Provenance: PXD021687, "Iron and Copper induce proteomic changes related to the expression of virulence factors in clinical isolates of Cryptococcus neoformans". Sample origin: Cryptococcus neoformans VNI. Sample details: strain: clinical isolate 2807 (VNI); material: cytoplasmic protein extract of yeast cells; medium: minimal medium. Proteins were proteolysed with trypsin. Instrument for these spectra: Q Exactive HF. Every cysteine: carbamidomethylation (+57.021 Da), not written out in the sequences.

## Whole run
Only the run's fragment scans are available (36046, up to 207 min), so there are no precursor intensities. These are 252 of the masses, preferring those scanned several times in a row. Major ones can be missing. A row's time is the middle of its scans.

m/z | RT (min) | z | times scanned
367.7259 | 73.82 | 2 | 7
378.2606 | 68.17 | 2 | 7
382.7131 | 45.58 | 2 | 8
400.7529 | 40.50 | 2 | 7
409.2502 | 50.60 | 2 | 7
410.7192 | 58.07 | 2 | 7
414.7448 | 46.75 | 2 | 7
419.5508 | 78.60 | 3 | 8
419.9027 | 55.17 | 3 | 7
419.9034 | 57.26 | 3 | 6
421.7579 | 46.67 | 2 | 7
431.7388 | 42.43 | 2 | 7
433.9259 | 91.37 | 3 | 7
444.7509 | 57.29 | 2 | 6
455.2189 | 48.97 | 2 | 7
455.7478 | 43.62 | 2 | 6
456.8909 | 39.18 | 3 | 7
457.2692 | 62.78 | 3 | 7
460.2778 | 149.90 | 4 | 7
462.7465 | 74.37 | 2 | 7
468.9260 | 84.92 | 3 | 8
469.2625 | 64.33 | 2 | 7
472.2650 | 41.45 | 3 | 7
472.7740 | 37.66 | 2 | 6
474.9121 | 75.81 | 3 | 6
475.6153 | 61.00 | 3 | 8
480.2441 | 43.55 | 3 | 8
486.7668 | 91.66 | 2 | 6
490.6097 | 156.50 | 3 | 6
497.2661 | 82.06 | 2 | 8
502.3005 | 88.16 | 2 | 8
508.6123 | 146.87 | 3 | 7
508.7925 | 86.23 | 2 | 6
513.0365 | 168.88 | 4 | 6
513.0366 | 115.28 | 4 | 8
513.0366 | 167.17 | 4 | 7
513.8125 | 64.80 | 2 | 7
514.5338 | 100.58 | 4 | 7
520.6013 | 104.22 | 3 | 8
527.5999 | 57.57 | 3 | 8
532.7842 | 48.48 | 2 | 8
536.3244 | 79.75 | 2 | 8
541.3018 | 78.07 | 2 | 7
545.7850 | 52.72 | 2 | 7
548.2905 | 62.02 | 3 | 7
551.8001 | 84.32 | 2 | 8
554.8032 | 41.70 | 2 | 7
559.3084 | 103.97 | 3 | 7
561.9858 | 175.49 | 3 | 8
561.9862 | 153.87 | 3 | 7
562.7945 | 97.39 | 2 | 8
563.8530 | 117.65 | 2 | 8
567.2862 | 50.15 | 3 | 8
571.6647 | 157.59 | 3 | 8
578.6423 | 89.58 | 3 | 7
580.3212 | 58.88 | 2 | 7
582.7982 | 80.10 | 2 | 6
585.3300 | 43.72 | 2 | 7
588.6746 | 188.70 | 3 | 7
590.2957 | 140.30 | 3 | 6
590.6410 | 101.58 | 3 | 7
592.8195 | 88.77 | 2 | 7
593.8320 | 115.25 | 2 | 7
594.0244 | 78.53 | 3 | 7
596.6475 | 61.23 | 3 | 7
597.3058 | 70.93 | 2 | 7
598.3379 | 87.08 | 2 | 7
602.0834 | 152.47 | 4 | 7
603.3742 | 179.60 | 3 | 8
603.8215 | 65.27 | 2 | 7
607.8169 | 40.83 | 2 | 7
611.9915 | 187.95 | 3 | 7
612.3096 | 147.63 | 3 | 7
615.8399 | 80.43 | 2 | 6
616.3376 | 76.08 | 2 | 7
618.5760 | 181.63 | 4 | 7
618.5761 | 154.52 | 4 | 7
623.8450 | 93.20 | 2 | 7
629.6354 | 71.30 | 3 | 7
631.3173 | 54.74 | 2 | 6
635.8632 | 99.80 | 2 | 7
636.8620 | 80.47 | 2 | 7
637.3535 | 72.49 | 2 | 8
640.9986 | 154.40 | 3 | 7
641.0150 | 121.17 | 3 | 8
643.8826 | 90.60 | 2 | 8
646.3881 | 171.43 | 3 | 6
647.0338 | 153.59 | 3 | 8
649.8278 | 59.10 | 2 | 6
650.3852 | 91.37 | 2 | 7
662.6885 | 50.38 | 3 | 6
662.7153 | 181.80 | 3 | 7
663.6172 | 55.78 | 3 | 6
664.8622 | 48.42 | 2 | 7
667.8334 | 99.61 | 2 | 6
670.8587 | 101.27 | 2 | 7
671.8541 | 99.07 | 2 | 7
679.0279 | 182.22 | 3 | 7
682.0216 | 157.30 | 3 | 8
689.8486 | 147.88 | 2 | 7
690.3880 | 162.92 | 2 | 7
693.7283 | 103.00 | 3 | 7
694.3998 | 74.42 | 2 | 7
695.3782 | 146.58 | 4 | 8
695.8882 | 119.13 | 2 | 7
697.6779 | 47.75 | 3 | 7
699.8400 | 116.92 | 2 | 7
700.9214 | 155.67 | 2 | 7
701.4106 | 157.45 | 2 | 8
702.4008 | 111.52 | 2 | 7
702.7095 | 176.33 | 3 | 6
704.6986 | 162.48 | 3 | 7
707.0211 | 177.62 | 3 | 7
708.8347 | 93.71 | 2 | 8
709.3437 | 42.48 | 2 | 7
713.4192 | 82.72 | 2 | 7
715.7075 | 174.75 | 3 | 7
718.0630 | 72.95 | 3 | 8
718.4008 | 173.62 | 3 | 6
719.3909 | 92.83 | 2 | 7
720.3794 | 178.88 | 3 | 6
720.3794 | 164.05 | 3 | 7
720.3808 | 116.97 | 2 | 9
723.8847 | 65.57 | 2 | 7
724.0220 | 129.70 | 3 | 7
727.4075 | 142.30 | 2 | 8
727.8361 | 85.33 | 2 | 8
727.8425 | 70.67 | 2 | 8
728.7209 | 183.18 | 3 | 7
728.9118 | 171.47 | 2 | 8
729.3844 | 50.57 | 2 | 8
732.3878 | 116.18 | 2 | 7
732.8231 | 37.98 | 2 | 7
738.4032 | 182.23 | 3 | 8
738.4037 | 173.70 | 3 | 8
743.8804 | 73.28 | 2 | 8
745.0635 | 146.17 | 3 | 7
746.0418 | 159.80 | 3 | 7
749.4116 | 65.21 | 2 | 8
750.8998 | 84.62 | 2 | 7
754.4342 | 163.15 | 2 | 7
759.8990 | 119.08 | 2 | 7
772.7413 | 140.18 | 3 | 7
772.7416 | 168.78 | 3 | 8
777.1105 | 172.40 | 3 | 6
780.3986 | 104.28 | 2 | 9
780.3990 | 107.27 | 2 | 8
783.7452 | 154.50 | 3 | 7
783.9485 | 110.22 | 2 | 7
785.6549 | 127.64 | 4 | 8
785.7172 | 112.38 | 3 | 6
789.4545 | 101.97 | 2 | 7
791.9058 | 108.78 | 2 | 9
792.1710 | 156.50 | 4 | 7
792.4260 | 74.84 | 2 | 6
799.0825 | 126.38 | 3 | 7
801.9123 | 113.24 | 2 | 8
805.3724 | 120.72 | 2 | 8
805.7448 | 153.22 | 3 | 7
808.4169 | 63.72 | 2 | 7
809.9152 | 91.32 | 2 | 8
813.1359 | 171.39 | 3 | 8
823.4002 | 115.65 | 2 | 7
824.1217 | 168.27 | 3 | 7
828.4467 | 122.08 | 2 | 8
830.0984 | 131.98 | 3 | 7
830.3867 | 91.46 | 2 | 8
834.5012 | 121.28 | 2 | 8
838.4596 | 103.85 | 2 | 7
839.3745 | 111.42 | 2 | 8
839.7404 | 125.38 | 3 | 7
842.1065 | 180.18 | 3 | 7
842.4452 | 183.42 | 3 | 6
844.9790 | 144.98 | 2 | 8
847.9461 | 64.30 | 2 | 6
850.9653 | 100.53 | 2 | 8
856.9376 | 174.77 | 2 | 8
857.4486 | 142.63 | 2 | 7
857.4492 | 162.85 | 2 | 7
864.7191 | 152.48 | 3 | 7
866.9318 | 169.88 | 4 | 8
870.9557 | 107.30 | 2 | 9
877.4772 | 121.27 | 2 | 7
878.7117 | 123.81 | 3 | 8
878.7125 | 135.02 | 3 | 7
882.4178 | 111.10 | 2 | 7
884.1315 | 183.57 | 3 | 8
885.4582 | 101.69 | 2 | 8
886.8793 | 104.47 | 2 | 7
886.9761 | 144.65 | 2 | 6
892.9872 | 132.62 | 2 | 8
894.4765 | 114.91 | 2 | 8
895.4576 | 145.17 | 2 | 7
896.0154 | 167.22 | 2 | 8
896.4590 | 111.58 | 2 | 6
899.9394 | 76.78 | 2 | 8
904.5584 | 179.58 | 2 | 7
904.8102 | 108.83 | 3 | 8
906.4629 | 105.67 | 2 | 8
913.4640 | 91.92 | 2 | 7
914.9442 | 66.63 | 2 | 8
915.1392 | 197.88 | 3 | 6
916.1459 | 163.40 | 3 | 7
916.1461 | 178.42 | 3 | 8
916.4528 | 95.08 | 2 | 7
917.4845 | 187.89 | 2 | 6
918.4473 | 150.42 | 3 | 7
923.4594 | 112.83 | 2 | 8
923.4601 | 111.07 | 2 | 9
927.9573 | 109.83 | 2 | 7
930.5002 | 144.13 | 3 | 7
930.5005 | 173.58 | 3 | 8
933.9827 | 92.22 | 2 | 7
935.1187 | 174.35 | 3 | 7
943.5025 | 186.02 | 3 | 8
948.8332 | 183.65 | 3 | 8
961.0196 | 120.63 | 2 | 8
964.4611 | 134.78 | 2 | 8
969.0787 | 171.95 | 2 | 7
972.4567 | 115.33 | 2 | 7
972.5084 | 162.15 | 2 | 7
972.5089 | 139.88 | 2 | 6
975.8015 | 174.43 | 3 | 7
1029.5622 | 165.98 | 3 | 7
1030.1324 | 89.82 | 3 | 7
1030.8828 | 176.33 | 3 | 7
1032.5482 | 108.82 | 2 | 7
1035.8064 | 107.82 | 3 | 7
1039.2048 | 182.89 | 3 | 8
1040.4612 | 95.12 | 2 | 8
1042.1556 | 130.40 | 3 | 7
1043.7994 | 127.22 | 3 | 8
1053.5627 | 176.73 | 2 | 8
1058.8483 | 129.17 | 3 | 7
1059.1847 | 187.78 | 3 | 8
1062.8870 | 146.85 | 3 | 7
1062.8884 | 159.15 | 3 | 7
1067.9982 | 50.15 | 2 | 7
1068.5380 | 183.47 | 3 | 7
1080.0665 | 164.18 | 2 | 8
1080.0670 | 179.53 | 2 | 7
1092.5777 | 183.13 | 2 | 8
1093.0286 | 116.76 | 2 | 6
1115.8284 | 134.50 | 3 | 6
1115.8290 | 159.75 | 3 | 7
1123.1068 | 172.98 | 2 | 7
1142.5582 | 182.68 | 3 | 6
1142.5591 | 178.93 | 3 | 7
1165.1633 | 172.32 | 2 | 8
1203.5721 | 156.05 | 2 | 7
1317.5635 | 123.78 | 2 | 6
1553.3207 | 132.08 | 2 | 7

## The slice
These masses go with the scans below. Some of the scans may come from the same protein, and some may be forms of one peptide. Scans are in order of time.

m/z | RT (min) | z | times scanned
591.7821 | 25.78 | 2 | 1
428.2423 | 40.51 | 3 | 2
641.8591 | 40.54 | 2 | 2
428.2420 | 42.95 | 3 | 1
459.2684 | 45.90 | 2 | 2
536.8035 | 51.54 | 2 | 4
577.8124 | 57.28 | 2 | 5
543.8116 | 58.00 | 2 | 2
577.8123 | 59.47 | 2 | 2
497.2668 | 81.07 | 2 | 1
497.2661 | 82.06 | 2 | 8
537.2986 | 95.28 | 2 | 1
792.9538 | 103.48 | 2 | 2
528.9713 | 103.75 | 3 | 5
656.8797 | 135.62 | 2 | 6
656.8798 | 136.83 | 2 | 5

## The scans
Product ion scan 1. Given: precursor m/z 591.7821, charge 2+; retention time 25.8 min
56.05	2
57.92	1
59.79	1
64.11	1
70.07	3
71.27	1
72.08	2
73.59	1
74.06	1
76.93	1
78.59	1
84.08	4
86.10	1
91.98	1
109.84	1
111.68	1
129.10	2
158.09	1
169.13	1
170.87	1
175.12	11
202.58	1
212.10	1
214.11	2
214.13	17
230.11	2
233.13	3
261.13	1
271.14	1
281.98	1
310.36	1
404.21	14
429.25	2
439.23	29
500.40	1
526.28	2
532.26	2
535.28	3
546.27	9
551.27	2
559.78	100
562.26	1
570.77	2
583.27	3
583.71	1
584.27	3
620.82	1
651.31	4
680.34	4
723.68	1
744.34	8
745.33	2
Peptide call: no peptide assigned

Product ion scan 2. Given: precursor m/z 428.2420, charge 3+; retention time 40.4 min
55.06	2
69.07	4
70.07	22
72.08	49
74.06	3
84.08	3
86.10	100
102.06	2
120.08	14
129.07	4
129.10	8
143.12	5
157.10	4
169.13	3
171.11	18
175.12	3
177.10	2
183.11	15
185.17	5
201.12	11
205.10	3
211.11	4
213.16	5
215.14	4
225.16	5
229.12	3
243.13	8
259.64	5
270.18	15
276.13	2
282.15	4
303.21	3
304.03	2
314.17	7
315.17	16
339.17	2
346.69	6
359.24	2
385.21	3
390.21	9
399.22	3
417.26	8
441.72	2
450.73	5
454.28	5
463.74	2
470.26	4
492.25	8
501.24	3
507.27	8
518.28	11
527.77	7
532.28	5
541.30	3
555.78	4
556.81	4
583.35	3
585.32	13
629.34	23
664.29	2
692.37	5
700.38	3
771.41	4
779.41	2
Peptide call: IGVLEAAPDGGRK, probability 99%
Peak labels:
- 70.07: imm P
- 72.08: imm V
- 74.06: y1^2
- 84.08: imm K-17
- 86.10: imm L/I
- 102.06: imm E
- 129.10: y1-18
- 143.12: a2
- 157.10: int GV
- 171.11: b2
- 185.17: int VL-28
- 213.16: int VL
- 215.14: int LE-28
- 243.13: int LE
- 270.18: b3
- 303.21: y2
- 314.17: int LEA
- 315.17: y6^2
- 385.21: int LEAA
- 399.22: int GVLE
- 417.26: y4
- 441.72: y9-18^2
- 450.73: y9^2
- 507.27: y10^2
- 532.28: y5
- 556.81: y11^2
- 583.35: b6
- 585.32: y12^2
- 629.34: y6
- 700.38: y7
- 771.41: y8

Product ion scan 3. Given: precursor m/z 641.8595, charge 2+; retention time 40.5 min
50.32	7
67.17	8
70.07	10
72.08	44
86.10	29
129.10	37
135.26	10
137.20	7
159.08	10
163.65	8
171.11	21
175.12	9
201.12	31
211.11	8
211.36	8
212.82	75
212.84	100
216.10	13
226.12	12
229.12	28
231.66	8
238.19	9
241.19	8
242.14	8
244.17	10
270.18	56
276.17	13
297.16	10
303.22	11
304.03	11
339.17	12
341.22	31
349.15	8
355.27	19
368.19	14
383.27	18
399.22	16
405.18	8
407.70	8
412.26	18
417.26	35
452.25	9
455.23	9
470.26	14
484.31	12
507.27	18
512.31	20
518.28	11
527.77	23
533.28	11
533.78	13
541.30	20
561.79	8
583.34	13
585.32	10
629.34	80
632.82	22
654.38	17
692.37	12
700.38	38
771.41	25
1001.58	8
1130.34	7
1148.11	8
The same neutral mass as scan 2, in a different charge state and at about the same time. Recurring here: scan 2's b6, y2, y4, y6, y7, y8, y10^2 and y12^2.
Peptide call: IGVLEAAPDGGRK, probability 99%
Peak labels:
- 70.07: imm P
- 72.08: imm V
- 86.10: imm L/I
- 129.10: y1-18
- 171.11: b2
- 270.18: b3
- 303.22: y2
- 355.27: a4
- 383.27: b4
- 399.22: int GVLE
- 417.26: y4
- 484.31: a5
- 507.27: y10^2
- 512.31: b5
- 583.34: b6
- 585.32: y12^2
- 629.34: y6
- 654.38: b7
- 700.38: y7
- 771.41: y8

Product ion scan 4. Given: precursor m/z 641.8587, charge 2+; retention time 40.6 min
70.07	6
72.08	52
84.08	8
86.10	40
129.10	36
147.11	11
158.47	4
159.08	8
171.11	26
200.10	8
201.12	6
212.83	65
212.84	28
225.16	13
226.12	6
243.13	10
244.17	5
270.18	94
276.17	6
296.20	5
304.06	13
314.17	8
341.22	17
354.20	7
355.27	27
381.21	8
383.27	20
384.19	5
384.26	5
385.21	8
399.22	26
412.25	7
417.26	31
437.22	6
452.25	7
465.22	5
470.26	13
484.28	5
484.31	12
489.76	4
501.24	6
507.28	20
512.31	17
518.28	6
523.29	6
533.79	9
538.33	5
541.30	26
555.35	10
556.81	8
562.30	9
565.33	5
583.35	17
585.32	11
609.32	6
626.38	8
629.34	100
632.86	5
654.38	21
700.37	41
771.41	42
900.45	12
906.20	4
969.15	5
The same neutral mass as scan 2, at another charge and at about the same time. The peaks in common include that scan's b6, y4, y6, y7, y8, y10^2, y11^2 and y12^2.
Peptide call: IGVLEAAPDGGRK, probability 99%
Peak labels:
- 70.07: imm P
- 72.08: imm V
- 84.08: imm K-17
- 86.10: imm L/I
- 129.10: y1-18
- 147.11: y1
- 171.11: b2
- 243.13: int LE
- 270.18: b3
- 314.17: int LEA
- 355.27: a4
- 383.27: b4
- 385.21: int LEAA
- 399.22: int GVLE
- 417.26: y4
- 484.31: a5
- 507.28: y10^2
- 512.31: b5
- 555.35: a6
- 556.81: y11^2
- 565.33: b6-18
- 583.35: b6
- 585.32: y12^2
- 626.38: a7
- 629.34: y6
- 632.86: precursor-18^2
- 654.38: b7
- 700.37: y7
- 771.41: y8
- 900.45: y9

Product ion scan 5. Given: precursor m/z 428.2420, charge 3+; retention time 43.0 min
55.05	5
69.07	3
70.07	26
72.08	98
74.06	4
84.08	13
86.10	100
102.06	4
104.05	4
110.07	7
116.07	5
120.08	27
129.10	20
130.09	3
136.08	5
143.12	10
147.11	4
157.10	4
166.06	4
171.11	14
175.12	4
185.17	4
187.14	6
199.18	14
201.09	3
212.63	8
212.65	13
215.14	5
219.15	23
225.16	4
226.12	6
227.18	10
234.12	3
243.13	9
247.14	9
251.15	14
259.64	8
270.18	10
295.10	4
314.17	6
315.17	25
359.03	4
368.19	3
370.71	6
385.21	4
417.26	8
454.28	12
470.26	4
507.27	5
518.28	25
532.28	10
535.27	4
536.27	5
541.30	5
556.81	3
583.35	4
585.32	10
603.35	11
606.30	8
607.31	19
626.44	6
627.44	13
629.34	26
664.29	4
Same precursor as scan 2, but 3 min later. The peaks in common include that scan's y1^2, y4, y5, y6, y6^2, y10^2, y11^2 and y12^2.
Peptide call: IGVLEAAPDGGRK, probability 99%
Peak labels:
- 70.07: imm P
- 72.08: imm V
- 74.06: y1^2
- 84.08: imm K-17
- 86.10: imm L/I
- 102.06: imm E
- 129.10: y1-18
- 130.09: y1-17
- 143.12: a2
- 147.11: y1
- 157.10: int GV
- 171.11: b2
- 201.09: int EA
- 215.14: int LE-28
- 243.13: int LE
- 270.18: b3
- 314.17: int LEA
- 315.17: y6^2
- 385.21: int LEAA
- 417.26: y4
- 507.27: y10^2
- 532.28: y5
- 556.81: y11^2
- 583.35: b6
- 585.32: y12^2
- 629.34: y6

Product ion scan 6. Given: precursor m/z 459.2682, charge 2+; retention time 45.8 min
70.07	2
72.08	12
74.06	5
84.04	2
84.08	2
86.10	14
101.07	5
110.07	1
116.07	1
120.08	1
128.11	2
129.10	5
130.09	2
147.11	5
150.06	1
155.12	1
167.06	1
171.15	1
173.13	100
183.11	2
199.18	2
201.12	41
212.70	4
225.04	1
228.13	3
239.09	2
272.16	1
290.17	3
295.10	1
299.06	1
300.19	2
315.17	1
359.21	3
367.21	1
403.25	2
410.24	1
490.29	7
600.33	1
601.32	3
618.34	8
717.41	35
Peptide call: TVVQSLE(+14.02)K, probability 90%
Peak labels:
- 72.08: imm V
- 74.06: a1
- 84.04: imm Q-17
- 84.08: imm K-17
- 86.10: imm L/I
- 101.07: imm Q
- 129.10: y1-18
- 130.09: y1-17
- 147.11: y1
- 173.13: a2
- 183.11: b2-18
- 201.12: b2
- 228.13: int VQ
- 272.16: y2-18
- 290.17: y2
- 300.19: b3
- 315.17: int VQS
- 359.21: y6^2
- 403.25: y3
- 410.24: b4-18
- 490.29: y4
- 600.33: y5-18
- 601.32: y5-17
- 618.34: y5
- 717.41: y6

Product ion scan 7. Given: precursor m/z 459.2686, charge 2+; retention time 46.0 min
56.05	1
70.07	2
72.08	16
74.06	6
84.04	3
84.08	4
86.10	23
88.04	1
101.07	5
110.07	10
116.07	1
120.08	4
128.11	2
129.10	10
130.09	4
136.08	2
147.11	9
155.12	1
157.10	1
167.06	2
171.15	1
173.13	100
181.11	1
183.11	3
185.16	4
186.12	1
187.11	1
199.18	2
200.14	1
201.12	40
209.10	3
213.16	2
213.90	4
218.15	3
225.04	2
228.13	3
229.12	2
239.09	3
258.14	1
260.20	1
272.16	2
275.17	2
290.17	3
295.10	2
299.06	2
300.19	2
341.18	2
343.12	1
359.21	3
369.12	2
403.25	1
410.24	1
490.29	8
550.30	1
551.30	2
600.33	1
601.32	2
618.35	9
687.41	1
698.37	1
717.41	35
The same precursor as scan 6 and at about the same time. The peaks in common include scan 6's b3, y1, y2, y3, y4, y5, y6 and y6^2.
Peptide call: TVVQSLE(+14.02)K, probability 90%
Peak labels:
- 72.08: imm V
- 74.06: a1
- 84.04: imm Q-17
- 84.08: imm K-17
- 86.10: imm L/I
- 101.07: imm Q
- 129.10: y1-18
- 130.09: y1-17
- 147.11: y1
- 173.13: a2
- 183.11: b2-18
- 200.14: int VQ-28
- 201.12: b2
- 228.13: int VQ
- 272.16: y2-18
- 290.17: y2
- 300.19: b3
- 359.21: y6^2
- 403.25: y3
- 410.24: b4-18
- 490.29: y4
- 600.33: y5-18
- 601.32: y5-17
- 618.35: y5
- 717.41: y6

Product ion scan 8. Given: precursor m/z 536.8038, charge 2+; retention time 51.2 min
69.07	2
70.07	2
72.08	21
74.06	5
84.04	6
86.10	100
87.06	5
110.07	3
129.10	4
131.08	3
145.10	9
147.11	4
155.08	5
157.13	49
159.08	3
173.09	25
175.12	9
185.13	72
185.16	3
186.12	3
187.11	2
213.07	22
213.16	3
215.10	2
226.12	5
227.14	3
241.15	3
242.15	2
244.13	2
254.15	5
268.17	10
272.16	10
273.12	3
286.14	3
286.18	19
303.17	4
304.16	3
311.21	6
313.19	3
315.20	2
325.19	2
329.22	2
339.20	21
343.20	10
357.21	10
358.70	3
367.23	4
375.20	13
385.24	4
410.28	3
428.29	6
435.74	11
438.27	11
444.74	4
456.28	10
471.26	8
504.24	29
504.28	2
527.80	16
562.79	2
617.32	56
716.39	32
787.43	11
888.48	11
Peptide call: IATAVLEAER, probability 99%
Peak labels:
- 72.08: imm V
- 74.06: imm T
- 84.04: imm E-18
- 86.10: imm L/I
- 145.10: int AT-28
- 155.08: int AT-18
- 157.13: a2
- 173.09: int AT
- 175.12: y1
- 185.13: b2
- 185.16: int VL-28
- 213.16: int VL
- 226.12: int ATA-18
- 244.13: int ATA
- 254.15: int TAV-18
- 268.17: b3-18
- 272.16: int TAV
- 286.18: b3
- 304.16: y2
- 329.22: a4
- 339.20: b4-18
- 343.20: int ATAV
- 357.21: b4
- 358.70: y6^2
- 375.20: y3
- 385.24: int TAVL
- 428.29: a5
- 435.74: y8-18^2
- 438.27: b5-18
- 444.74: y8^2
- 456.28: b5
- 471.26: y9-18^2
- 504.24: y4
- 527.80: precursor-18^2
- 617.32: y5
- 716.39: y6
- 787.43: y7
- 888.48: y8

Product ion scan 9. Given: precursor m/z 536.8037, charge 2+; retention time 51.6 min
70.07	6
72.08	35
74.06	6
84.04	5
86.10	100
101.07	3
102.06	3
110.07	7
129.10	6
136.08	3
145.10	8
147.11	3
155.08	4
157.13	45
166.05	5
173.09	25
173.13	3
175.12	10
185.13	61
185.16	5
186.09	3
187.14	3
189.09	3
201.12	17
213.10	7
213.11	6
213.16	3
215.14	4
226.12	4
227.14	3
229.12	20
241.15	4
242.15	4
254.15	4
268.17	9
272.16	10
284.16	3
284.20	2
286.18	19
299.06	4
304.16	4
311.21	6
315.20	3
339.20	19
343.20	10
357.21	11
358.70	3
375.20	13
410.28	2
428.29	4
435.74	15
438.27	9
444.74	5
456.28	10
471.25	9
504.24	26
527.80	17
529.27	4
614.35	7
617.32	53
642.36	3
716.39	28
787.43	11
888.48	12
The same precursor as scan 8 and at about the same time. Recurring here: that scan's y3, y4, y5, y6, y6^2, y7, y8 and y8^2.
Peptide call: IATAVLEAER, probability 99%
Peak labels:
- 72.08: imm V
- 74.06: imm T
- 84.04: imm E-18
- 86.10: imm L/I
- 102.06: imm E
- 145.10: int AT-28
- 155.08: int AT-18
- 157.13: a2
- 173.09: int AT
- 175.12: y1
- 185.13: b2
- 185.16: int VL-28
- 213.16: int VL
- 254.15: int TAV-18
- 268.17: b3-18
- 272.16: int TAV
- 284.20: int AVL
- 286.18: b3
- 304.16: y2
- 339.20: b4-18
- 343.20: int ATAV
- 357.21: b4
- 358.70: y6^2
- 375.20: y3
- 428.29: a5
- 435.74: y8-18^2
- 438.27: b5-18
- 444.74: y8^2
- 456.28: b5
- 471.25: y9-18^2
- 504.24: y4
- 527.80: precursor-18^2
- 617.32: y5
- 716.39: y6
- 787.43: y7
- 888.48: y8

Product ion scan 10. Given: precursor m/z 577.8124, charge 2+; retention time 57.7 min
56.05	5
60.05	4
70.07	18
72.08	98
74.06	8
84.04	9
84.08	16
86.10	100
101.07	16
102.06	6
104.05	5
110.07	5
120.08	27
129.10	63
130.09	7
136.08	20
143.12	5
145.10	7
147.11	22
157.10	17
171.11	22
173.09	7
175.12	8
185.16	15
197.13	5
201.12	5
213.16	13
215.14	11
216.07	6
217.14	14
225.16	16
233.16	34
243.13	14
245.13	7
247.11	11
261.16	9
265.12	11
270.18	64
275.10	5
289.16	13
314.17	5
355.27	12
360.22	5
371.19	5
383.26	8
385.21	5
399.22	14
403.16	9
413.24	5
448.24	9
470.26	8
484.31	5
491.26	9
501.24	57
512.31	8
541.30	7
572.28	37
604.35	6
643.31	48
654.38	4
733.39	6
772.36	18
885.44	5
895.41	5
Relative to scan 4, this peptide measures about 128.09 Da lighter. Recurring here: that scan's b2, b3, b4, b5 and b7. Shifted by that mass: scan 4's y4 to 289.16 (y3 here), y6 to 501.24 (y5 here), y7 to 572.28 (y6 here), y8 to 643.31 (y7 here), y9 to 772.36 (y8 here).
Peptide call: IGVLEAAPDGGR, probability 99%
Peak labels:
- 70.07: imm P
- 72.08: imm V
- 84.04: imm E-18
- 86.10: imm L/I
- 102.06: imm E
- 129.10: int GV-28
- 143.12: a2
- 157.10: int GV
- 171.11: b2
- 175.12: y1
- 185.16: int VL-28
- 213.16: int VL
- 215.14: int LE-28
- 243.13: int LE
- 270.18: b3
- 289.16: y3
- 314.17: int LEA
- 355.27: a4
- 383.26: b4
- 385.21: int LEAA
- 399.22: int GVLE
- 413.24: int VLEA
- 484.31: a5
- 501.24: y5
- 512.31: b5
- 572.28: y6
- 643.31: y7
- 654.38: b7
- 772.36: y8
- 885.44: y9

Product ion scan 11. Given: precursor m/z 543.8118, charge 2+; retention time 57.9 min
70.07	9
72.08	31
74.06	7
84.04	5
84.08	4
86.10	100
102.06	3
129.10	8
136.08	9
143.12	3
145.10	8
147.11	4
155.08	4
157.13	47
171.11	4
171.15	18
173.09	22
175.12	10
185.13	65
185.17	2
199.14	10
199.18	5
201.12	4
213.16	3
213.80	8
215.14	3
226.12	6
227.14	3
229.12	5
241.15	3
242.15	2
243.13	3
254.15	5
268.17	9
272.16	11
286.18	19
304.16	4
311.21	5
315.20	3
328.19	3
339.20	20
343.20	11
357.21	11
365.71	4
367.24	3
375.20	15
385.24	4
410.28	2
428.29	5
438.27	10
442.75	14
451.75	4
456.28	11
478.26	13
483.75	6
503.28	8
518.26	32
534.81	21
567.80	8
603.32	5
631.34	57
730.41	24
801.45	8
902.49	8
Relative to scan 8, this peptide measures about 14.02 Da heavier. Shared peaks include scan 8's b2, b3, b4, b5, y1, y2 and y3. Shifted by that mass, divided by the ion's charge: scan 8's y4 to 518.26, y5 to 631.34, y6 to 730.41, y6^2 to 365.71, y7 to 801.45.
Peptide call: IATAVLE(+14.02)AER, probability 90%
Peak labels:
- 72.08: imm V
- 74.06: imm T
- 84.04: imm E-18
- 86.10: imm L/I
- 102.06: imm E
- 143.12: int AV-28
- 145.10: int AT-28
- 155.08: int AT-18
- 157.13: a2
- 171.11: int AV
- 173.09: int AT
- 175.12: y1
- 185.13: b2
- 185.17: int VL-28
- 213.16: int VL
- 254.15: int TAV-18
- 268.17: b3-18
- 272.16: int TAV
- 286.18: b3
- 304.16: y2
- 328.19: int LE(+14.02)A
- 339.20: b4-18
- 343.20: int ATAV
- 357.21: b4
- 365.71: y6^2
- 375.20: y3
- 385.24: int TAVL
- 428.29: a5
- 438.27: b5-18
- 442.75: y8-18^2
- 451.75: y8^2
- 456.28: b5
- 478.26: y9-18^2
- 518.26: y4
- 534.81: precursor-18^2
- 631.34: y5
- 730.41: y6
- 801.45: y7
- 902.49: y8

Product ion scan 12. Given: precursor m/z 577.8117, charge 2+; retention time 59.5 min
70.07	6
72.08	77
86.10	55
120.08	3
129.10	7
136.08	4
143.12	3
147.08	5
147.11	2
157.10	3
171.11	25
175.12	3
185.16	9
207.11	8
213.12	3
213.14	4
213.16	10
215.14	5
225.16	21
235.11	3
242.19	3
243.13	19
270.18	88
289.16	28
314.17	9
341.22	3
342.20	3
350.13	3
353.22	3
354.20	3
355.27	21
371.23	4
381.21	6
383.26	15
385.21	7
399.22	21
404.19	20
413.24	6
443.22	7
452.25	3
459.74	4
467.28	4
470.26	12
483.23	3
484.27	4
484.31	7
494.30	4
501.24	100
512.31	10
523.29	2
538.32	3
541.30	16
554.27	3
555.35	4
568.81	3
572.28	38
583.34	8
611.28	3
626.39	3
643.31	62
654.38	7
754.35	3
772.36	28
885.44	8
The same precursor as scan 10, but 2 min later. Recurring here: that scan's b7, y1, y3, y5, y6, y7, y8 and y9.
Peptide call: IGVLEAAPDGGR, probability 99%
Peak labels:
- 70.07: imm P
- 72.08: imm V
- 86.10: imm L/I
- 129.10: int GV-28
- 143.12: a2
- 157.10: int GV
- 171.11: b2
- 175.12: y1
- 185.16: int VL-28
- 213.16: int VL
- 215.14: int LE-28
- 242.19: a3
- 243.13: int LE
- 270.18: b3
- 289.16: y3
- 314.17: int LEA
- 342.20: int VLE
- 355.27: a4
- 383.26: b4
- 385.21: int LEAA
- 399.22: int GVLE
- 404.19: y4
- 413.24: int VLEA
- 443.22: y9^2
- 483.23: y5-18
- 484.31: a5
- 494.30: b5-18
- 501.24: y5
- 512.31: b5
- 554.27: y6-18
- 555.35: a6
- 568.81: precursor-18^2
- 572.28: y6
- 583.34: b6
- 626.39: a7
- 643.31: y7
- 654.38: b7
- 754.35: y8-18
- 772.36: y8
- 885.44: y9

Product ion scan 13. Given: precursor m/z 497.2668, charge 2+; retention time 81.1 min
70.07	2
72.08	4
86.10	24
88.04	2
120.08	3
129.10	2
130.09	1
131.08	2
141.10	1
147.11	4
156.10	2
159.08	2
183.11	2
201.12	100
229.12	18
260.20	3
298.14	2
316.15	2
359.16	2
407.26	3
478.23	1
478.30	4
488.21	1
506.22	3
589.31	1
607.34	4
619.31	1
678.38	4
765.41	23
Peptide call: DISAEAFIK, probability 99%
Peak labels:
- 86.10: imm L/I
- 88.04: a1
- 120.08: imm F
- 129.10: y1-18
- 130.09: y1-17
- 131.08: int SA-28
- 147.11: y1
- 159.08: int SA
- 201.12: a2
- 229.12: b2
- 260.20: y2
- 298.14: b3-18
- 316.15: b3
- 359.16: int SAEA
- 407.26: y3
- 478.30: y4
- 607.34: y5
- 678.38: y6
- 765.41: y7

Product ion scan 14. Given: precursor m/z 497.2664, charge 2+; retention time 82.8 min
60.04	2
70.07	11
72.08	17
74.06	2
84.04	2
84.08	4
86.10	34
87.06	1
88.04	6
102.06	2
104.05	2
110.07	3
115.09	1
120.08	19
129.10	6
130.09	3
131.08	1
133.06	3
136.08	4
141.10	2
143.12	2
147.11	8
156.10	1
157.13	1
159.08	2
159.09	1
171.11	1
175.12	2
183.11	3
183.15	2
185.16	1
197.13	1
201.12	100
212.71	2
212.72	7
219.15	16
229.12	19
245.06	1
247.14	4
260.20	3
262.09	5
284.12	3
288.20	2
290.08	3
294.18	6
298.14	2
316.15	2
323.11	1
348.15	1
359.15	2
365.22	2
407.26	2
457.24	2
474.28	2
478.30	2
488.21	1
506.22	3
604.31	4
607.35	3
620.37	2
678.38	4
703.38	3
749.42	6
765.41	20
Same precursor as scan 13, but 2 min later. Recurring here: that scan's b3, y1, y2, y3, y4, y5, y6 and y7.
Peptide call: DISAEAFIK, probability 99%
Peak labels:
- 60.04: imm S
- 84.04: imm E-18
- 84.08: imm K-17
- 86.10: imm L/I
- 88.04: a1
- 102.06: imm E
- 120.08: imm F
- 129.10: y1-18
- 130.09: y1-17
- 131.08: int SA-28
- 147.11: y1
- 159.08: int SA
- 201.12: a2
- 229.12: b2
- 260.20: y2
- 298.14: b3-18
- 316.15: b3
- 348.15: int EAF
- 359.15: int SAEA
- 407.26: y3
- 478.30: y4
- 607.35: y5
- 678.38: y6
- 765.41: y7

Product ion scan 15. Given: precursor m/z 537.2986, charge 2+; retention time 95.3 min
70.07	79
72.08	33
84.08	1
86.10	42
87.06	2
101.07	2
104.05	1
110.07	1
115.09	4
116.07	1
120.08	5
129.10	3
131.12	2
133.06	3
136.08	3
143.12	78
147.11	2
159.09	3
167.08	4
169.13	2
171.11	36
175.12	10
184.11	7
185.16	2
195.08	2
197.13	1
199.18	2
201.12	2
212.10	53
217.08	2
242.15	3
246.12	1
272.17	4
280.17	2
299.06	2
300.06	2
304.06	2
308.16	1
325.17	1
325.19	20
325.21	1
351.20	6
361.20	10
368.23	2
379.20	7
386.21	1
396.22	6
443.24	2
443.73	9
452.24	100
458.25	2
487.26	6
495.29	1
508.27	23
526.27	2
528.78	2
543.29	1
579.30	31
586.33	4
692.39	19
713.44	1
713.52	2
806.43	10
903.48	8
Peptide call: unidentified

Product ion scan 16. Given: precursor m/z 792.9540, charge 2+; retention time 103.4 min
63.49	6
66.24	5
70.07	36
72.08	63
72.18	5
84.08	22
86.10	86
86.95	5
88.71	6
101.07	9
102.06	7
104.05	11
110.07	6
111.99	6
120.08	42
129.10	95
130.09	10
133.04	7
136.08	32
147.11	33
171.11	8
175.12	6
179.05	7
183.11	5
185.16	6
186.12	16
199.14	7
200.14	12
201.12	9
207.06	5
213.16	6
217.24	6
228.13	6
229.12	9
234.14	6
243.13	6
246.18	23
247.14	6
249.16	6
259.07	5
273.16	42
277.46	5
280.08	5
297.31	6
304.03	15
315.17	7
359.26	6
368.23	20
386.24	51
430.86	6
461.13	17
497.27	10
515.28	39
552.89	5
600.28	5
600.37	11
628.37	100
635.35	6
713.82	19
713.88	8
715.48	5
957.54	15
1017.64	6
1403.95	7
Peptide call: SGKLEIPTWVDIVK, probability 99%
Peak labels:
- 70.07: imm P
- 72.08: imm V
- 84.08: imm K-17
- 86.10: imm L/I
- 102.06: imm E
- 129.10: y1-18
- 130.09: y1-17
- 147.11: y1
- 185.16: int IV-28
- 186.12: int GK
- 201.12: int DI-28
- 213.16: int IV
- 229.12: int DI
- 243.13: int LE
- 246.18: y2
- 273.16: b3
- 359.26: y3
- 368.23: b4-18
- 386.24: b4
- 497.27: b5-18
- 515.28: b5
- 600.37: a6
- 628.37: b6
- 957.54: y8

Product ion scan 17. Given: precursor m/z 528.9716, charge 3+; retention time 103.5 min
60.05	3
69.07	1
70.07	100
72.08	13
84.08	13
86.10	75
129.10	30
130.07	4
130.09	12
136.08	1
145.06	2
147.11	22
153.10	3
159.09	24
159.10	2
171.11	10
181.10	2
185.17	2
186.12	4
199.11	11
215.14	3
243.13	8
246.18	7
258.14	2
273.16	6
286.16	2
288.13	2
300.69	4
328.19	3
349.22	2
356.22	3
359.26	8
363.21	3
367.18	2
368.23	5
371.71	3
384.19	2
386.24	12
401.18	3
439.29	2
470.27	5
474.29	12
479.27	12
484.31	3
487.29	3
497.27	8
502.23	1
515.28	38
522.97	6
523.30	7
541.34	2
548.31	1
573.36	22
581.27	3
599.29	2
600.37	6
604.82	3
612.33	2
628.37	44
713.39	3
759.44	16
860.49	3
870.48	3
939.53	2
The same neutral mass as scan 16, in a different charge state and at about the same time. The peaks in common include scan 16's b3, b4, b5, b6, y1, y2 and y3.
Peptide call: SGKLEIPTWVDIVK, probability 99%
Peak labels:
- 60.05: a1
- 70.07: imm P
- 72.08: imm V
- 84.08: imm K-17
- 86.10: imm L/I
- 129.10: y1-18
- 130.09: y1-17
- 145.06: b2
- 147.11: y1
- 159.09: imm W
- 171.11: int PT-28
- 181.10: int PT-18
- 186.12: int GK
- 199.11: int PT
- 215.14: int LE-28
- 243.13: int LE
- 246.18: y2
- 258.14: b5^2
- 273.16: b3
- 286.16: int WV
- 288.13: int TW
- 328.19: int VDI
- 356.22: int LEI
- 359.26: y3
- 363.21: b7^2
- 368.23: b4-18
- 371.71: y6-17^2
- 386.24: b4
- 401.18: int WVD
- 470.27: y8-18^2
- 474.29: y4
- 479.27: y8^2
- 484.31: int KLEI
- 487.29: a5
- 497.27: b5-18
- 502.23: int TWVD
- 515.28: b5
- 522.97: precursor-18^3
- 523.30: precursor-18^3 iso1
- 573.36: y5
- 599.29: int PTWVD
- 600.37: a6
- 604.82: b11-18^2
- 628.37: b6
- 759.44: y6
- 860.49: y7
- 939.53: y8-18

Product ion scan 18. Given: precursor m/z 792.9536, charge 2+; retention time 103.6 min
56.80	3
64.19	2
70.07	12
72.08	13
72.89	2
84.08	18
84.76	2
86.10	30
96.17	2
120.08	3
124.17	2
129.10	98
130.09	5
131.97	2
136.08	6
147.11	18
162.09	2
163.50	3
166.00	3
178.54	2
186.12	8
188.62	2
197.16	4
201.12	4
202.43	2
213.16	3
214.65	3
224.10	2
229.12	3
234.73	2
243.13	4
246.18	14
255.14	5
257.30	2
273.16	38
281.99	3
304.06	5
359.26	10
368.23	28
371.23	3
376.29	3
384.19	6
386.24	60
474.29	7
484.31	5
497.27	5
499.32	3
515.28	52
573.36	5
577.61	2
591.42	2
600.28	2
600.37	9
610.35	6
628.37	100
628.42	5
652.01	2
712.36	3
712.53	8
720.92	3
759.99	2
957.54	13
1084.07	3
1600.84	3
Same neutral mass as scan 17, at another charge and at about the same time. Shared peaks include that scan's b4, b5, b6, y1, y2, y3, y4 and y5.
Peptide call: SGKLEIPTWVDIVK, probability 99%
Peak labels:
- 70.07: imm P
- 72.08: imm V
- 84.08: imm K-17
- 86.10: imm L/I
- 129.10: y1-18
- 130.09: y1-17
- 147.11: y1
- 186.12: int GK
- 201.12: int DI-28
- 213.16: int IV
- 229.12: int DI
- 243.13: int LE
- 246.18: y2
- 255.14: b3-18
- 273.16: b3
- 359.26: y3
- 368.23: b4-18
- 371.23: int KLE
- 386.24: b4
- 474.29: y4
- 484.31: int KLEI
- 497.27: b5-18
- 515.28: b5
- 573.36: y5
- 600.37: a6
- 610.35: b6-18
- 628.37: b6
- 712.36: int PTWVDI
- 720.92: y12^2
- 957.54: y8

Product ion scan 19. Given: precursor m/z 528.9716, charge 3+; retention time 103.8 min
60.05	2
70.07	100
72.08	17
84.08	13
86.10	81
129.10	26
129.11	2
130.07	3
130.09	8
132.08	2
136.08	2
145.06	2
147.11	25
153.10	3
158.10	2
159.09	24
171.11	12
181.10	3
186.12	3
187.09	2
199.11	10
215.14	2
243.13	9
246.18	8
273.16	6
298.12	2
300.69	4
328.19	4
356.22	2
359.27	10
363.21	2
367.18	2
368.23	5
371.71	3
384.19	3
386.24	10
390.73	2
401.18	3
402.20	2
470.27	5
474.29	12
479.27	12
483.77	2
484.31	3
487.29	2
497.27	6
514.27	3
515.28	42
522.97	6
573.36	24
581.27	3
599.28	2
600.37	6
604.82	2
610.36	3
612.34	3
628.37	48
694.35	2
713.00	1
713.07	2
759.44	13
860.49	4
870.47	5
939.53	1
The same precursor as scan 17 and at about the same time. Shared peaks include that scan's y1, y2, y3, y4, y5, y6, y7 and y8^2.
Peptide call: SGKLEIPTWVDIVK, probability 99%
Peak labels:
- 60.05: a1
- 70.07: imm P
- 72.08: imm V
- 84.08: imm K-17
- 86.10: imm L/I
- 129.10: y1-18
- 130.09: y1-17
- 145.06: b2
- 147.11: y1
- 159.09: imm W
- 171.11: int PT-28
- 181.10: int PT-18
- 186.12: int GK
- 199.11: int PT
- 215.14: int LE-28
- 243.13: int LE
- 246.18: y2
- 273.16: b3
- 328.19: int VDI
- 356.22: int LEI
- 359.27: y3
- 363.21: b7^2
- 368.23: b4-18
- 371.71: y6-17^2
- 386.24: b4
- 401.18: int WVD
- 470.27: y8-18^2
- 474.29: y4
- 479.27: y8^2
- 484.31: int KLEI
- 487.29: a5
- 497.27: b5-18
- 514.27: int WVDI
- 515.28: b5
- 522.97: precursor-18^3
- 573.36: y5
- 599.28: int PTWVD
- 600.37: a6
- 604.82: b11-18^2
- 610.36: b6-18
- 628.37: b6
- 759.44: y6
- 860.49: y7
- 939.53: y8-18

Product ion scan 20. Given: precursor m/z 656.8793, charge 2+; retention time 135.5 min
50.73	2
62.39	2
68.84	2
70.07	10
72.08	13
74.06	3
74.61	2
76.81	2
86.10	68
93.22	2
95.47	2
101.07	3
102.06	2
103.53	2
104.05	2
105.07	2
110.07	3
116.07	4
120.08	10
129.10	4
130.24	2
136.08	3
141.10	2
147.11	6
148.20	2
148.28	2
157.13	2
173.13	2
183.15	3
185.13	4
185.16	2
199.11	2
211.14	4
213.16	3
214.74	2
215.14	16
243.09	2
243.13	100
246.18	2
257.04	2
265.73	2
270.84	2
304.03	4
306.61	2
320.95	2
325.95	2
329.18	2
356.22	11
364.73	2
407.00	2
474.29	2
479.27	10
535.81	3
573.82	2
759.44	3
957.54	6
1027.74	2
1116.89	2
Against scan 18, the neutral mass is about 272.15 Da lighter. Recurring here: that scan's y1, y2, y4 and y8. Shifted by that mass: that scan's b5 to 243.13 (b2 here), b6 to 356.22 (b3 here).
Peptide call: LEIPTWVDIVK, probability 99%
Peak labels:
- 70.07: imm P
- 72.08: imm V
- 74.06: imm T
- 86.10: imm L/I
- 102.06: imm E
- 129.10: y1-18
- 147.11: y1
- 183.15: int IP-28
- 185.16: int IV-28
- 199.11: int PT
- 211.14: int IP
- 213.16: int IV
- 215.14: a2
- 243.13: b2
- 246.18: y2
- 356.22: b3
- 474.29: y4
- 479.27: y8^2
- 535.81: y9^2
- 759.44: y6
- 957.54: y8

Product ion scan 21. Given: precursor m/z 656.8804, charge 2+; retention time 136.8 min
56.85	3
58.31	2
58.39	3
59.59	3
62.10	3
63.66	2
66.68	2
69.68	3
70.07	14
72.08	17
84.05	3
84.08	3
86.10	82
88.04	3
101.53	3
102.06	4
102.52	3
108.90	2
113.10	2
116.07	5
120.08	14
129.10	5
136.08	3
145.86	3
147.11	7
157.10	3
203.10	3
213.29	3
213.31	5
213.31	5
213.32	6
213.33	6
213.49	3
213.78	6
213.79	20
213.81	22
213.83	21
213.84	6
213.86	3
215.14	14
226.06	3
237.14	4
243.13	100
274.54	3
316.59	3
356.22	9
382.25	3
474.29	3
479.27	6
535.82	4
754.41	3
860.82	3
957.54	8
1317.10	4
The same precursor as scan 20. Shared peaks include scan 20's b2, b3, y1, y4, y8, y8^2 and y9^2.
Peptide call: LEIPTWVDIVK, probability 90%
Peak labels:
- 70.07: imm P
- 72.08: imm V
- 84.05: imm E-18
- 84.08: imm K-17
- 86.10: imm L/I
- 88.04: imm D
- 102.06: imm E
- 129.10: y1-18
- 147.11: y1
- 215.14: a2
- 243.13: b2
- 356.22: b3
- 474.29: y4
- 479.27: y8^2
- 535.82: y9^2
- 957.54: y8

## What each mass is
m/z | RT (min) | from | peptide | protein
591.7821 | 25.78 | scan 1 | not assigned | -
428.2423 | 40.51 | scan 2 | IGVLEAAPDGGRK | Small subunit ribosomal protein S19e (J9VH03)
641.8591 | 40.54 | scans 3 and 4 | IGVLEAAPDGGRK | Small subunit ribosomal protein S19e (J9VH03)
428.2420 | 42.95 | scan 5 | IGVLEAAPDGGRK | Small subunit ribosomal protein S19e (J9VH03)
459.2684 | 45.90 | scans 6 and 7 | TVVQSLE(+14.02)K | Small subunit ribosomal protein S19e (J9VH03)
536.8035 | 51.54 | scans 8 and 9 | IATAVLEAER | Small subunit ribosomal protein S19e (J9VH03)
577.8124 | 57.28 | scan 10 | IGVLEAAPDGGR | Small subunit ribosomal protein S19e (J9VH03)
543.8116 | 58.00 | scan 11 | IATAVLE(+14.02)AER | Small subunit ribosomal protein S19e (J9VH03)
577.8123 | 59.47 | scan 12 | IGVLEAAPDGGR | Small subunit ribosomal protein S19e (J9VH03)
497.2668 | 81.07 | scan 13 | DISAEAFIK | Small subunit ribosomal protein S19e (J9VH03)
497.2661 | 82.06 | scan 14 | DISAEAFIK | Small subunit ribosomal protein S19e (J9VH03)
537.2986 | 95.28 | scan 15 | not assigned | -
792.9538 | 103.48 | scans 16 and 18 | SGKLEIPTWVDIVK | Small subunit ribosomal protein S19e (J9VH03)
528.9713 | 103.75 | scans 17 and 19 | SGKLEIPTWVDIVK | Small subunit ribosomal protein S19e (J9VH03)
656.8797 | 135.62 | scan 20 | LEIPTWVDIVK | Small subunit ribosomal protein S19e (J9VH03)
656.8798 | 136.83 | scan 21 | LEIPTWVDIVK | Small subunit ribosomal protein S19e (J9VH03)

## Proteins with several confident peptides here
- Scans 2, 3, 4, 5, 6, 7, 8, 9, 10, 11, 12, 13, 14, 16, 17, 18, 19, 20 and 21: 7 peptides of Small subunit ribosomal protein S19e (CNAG_03000, J9VH03). These scans cover residues 6-14, 23-36, 100-120 and 132-141 of its 161 residues.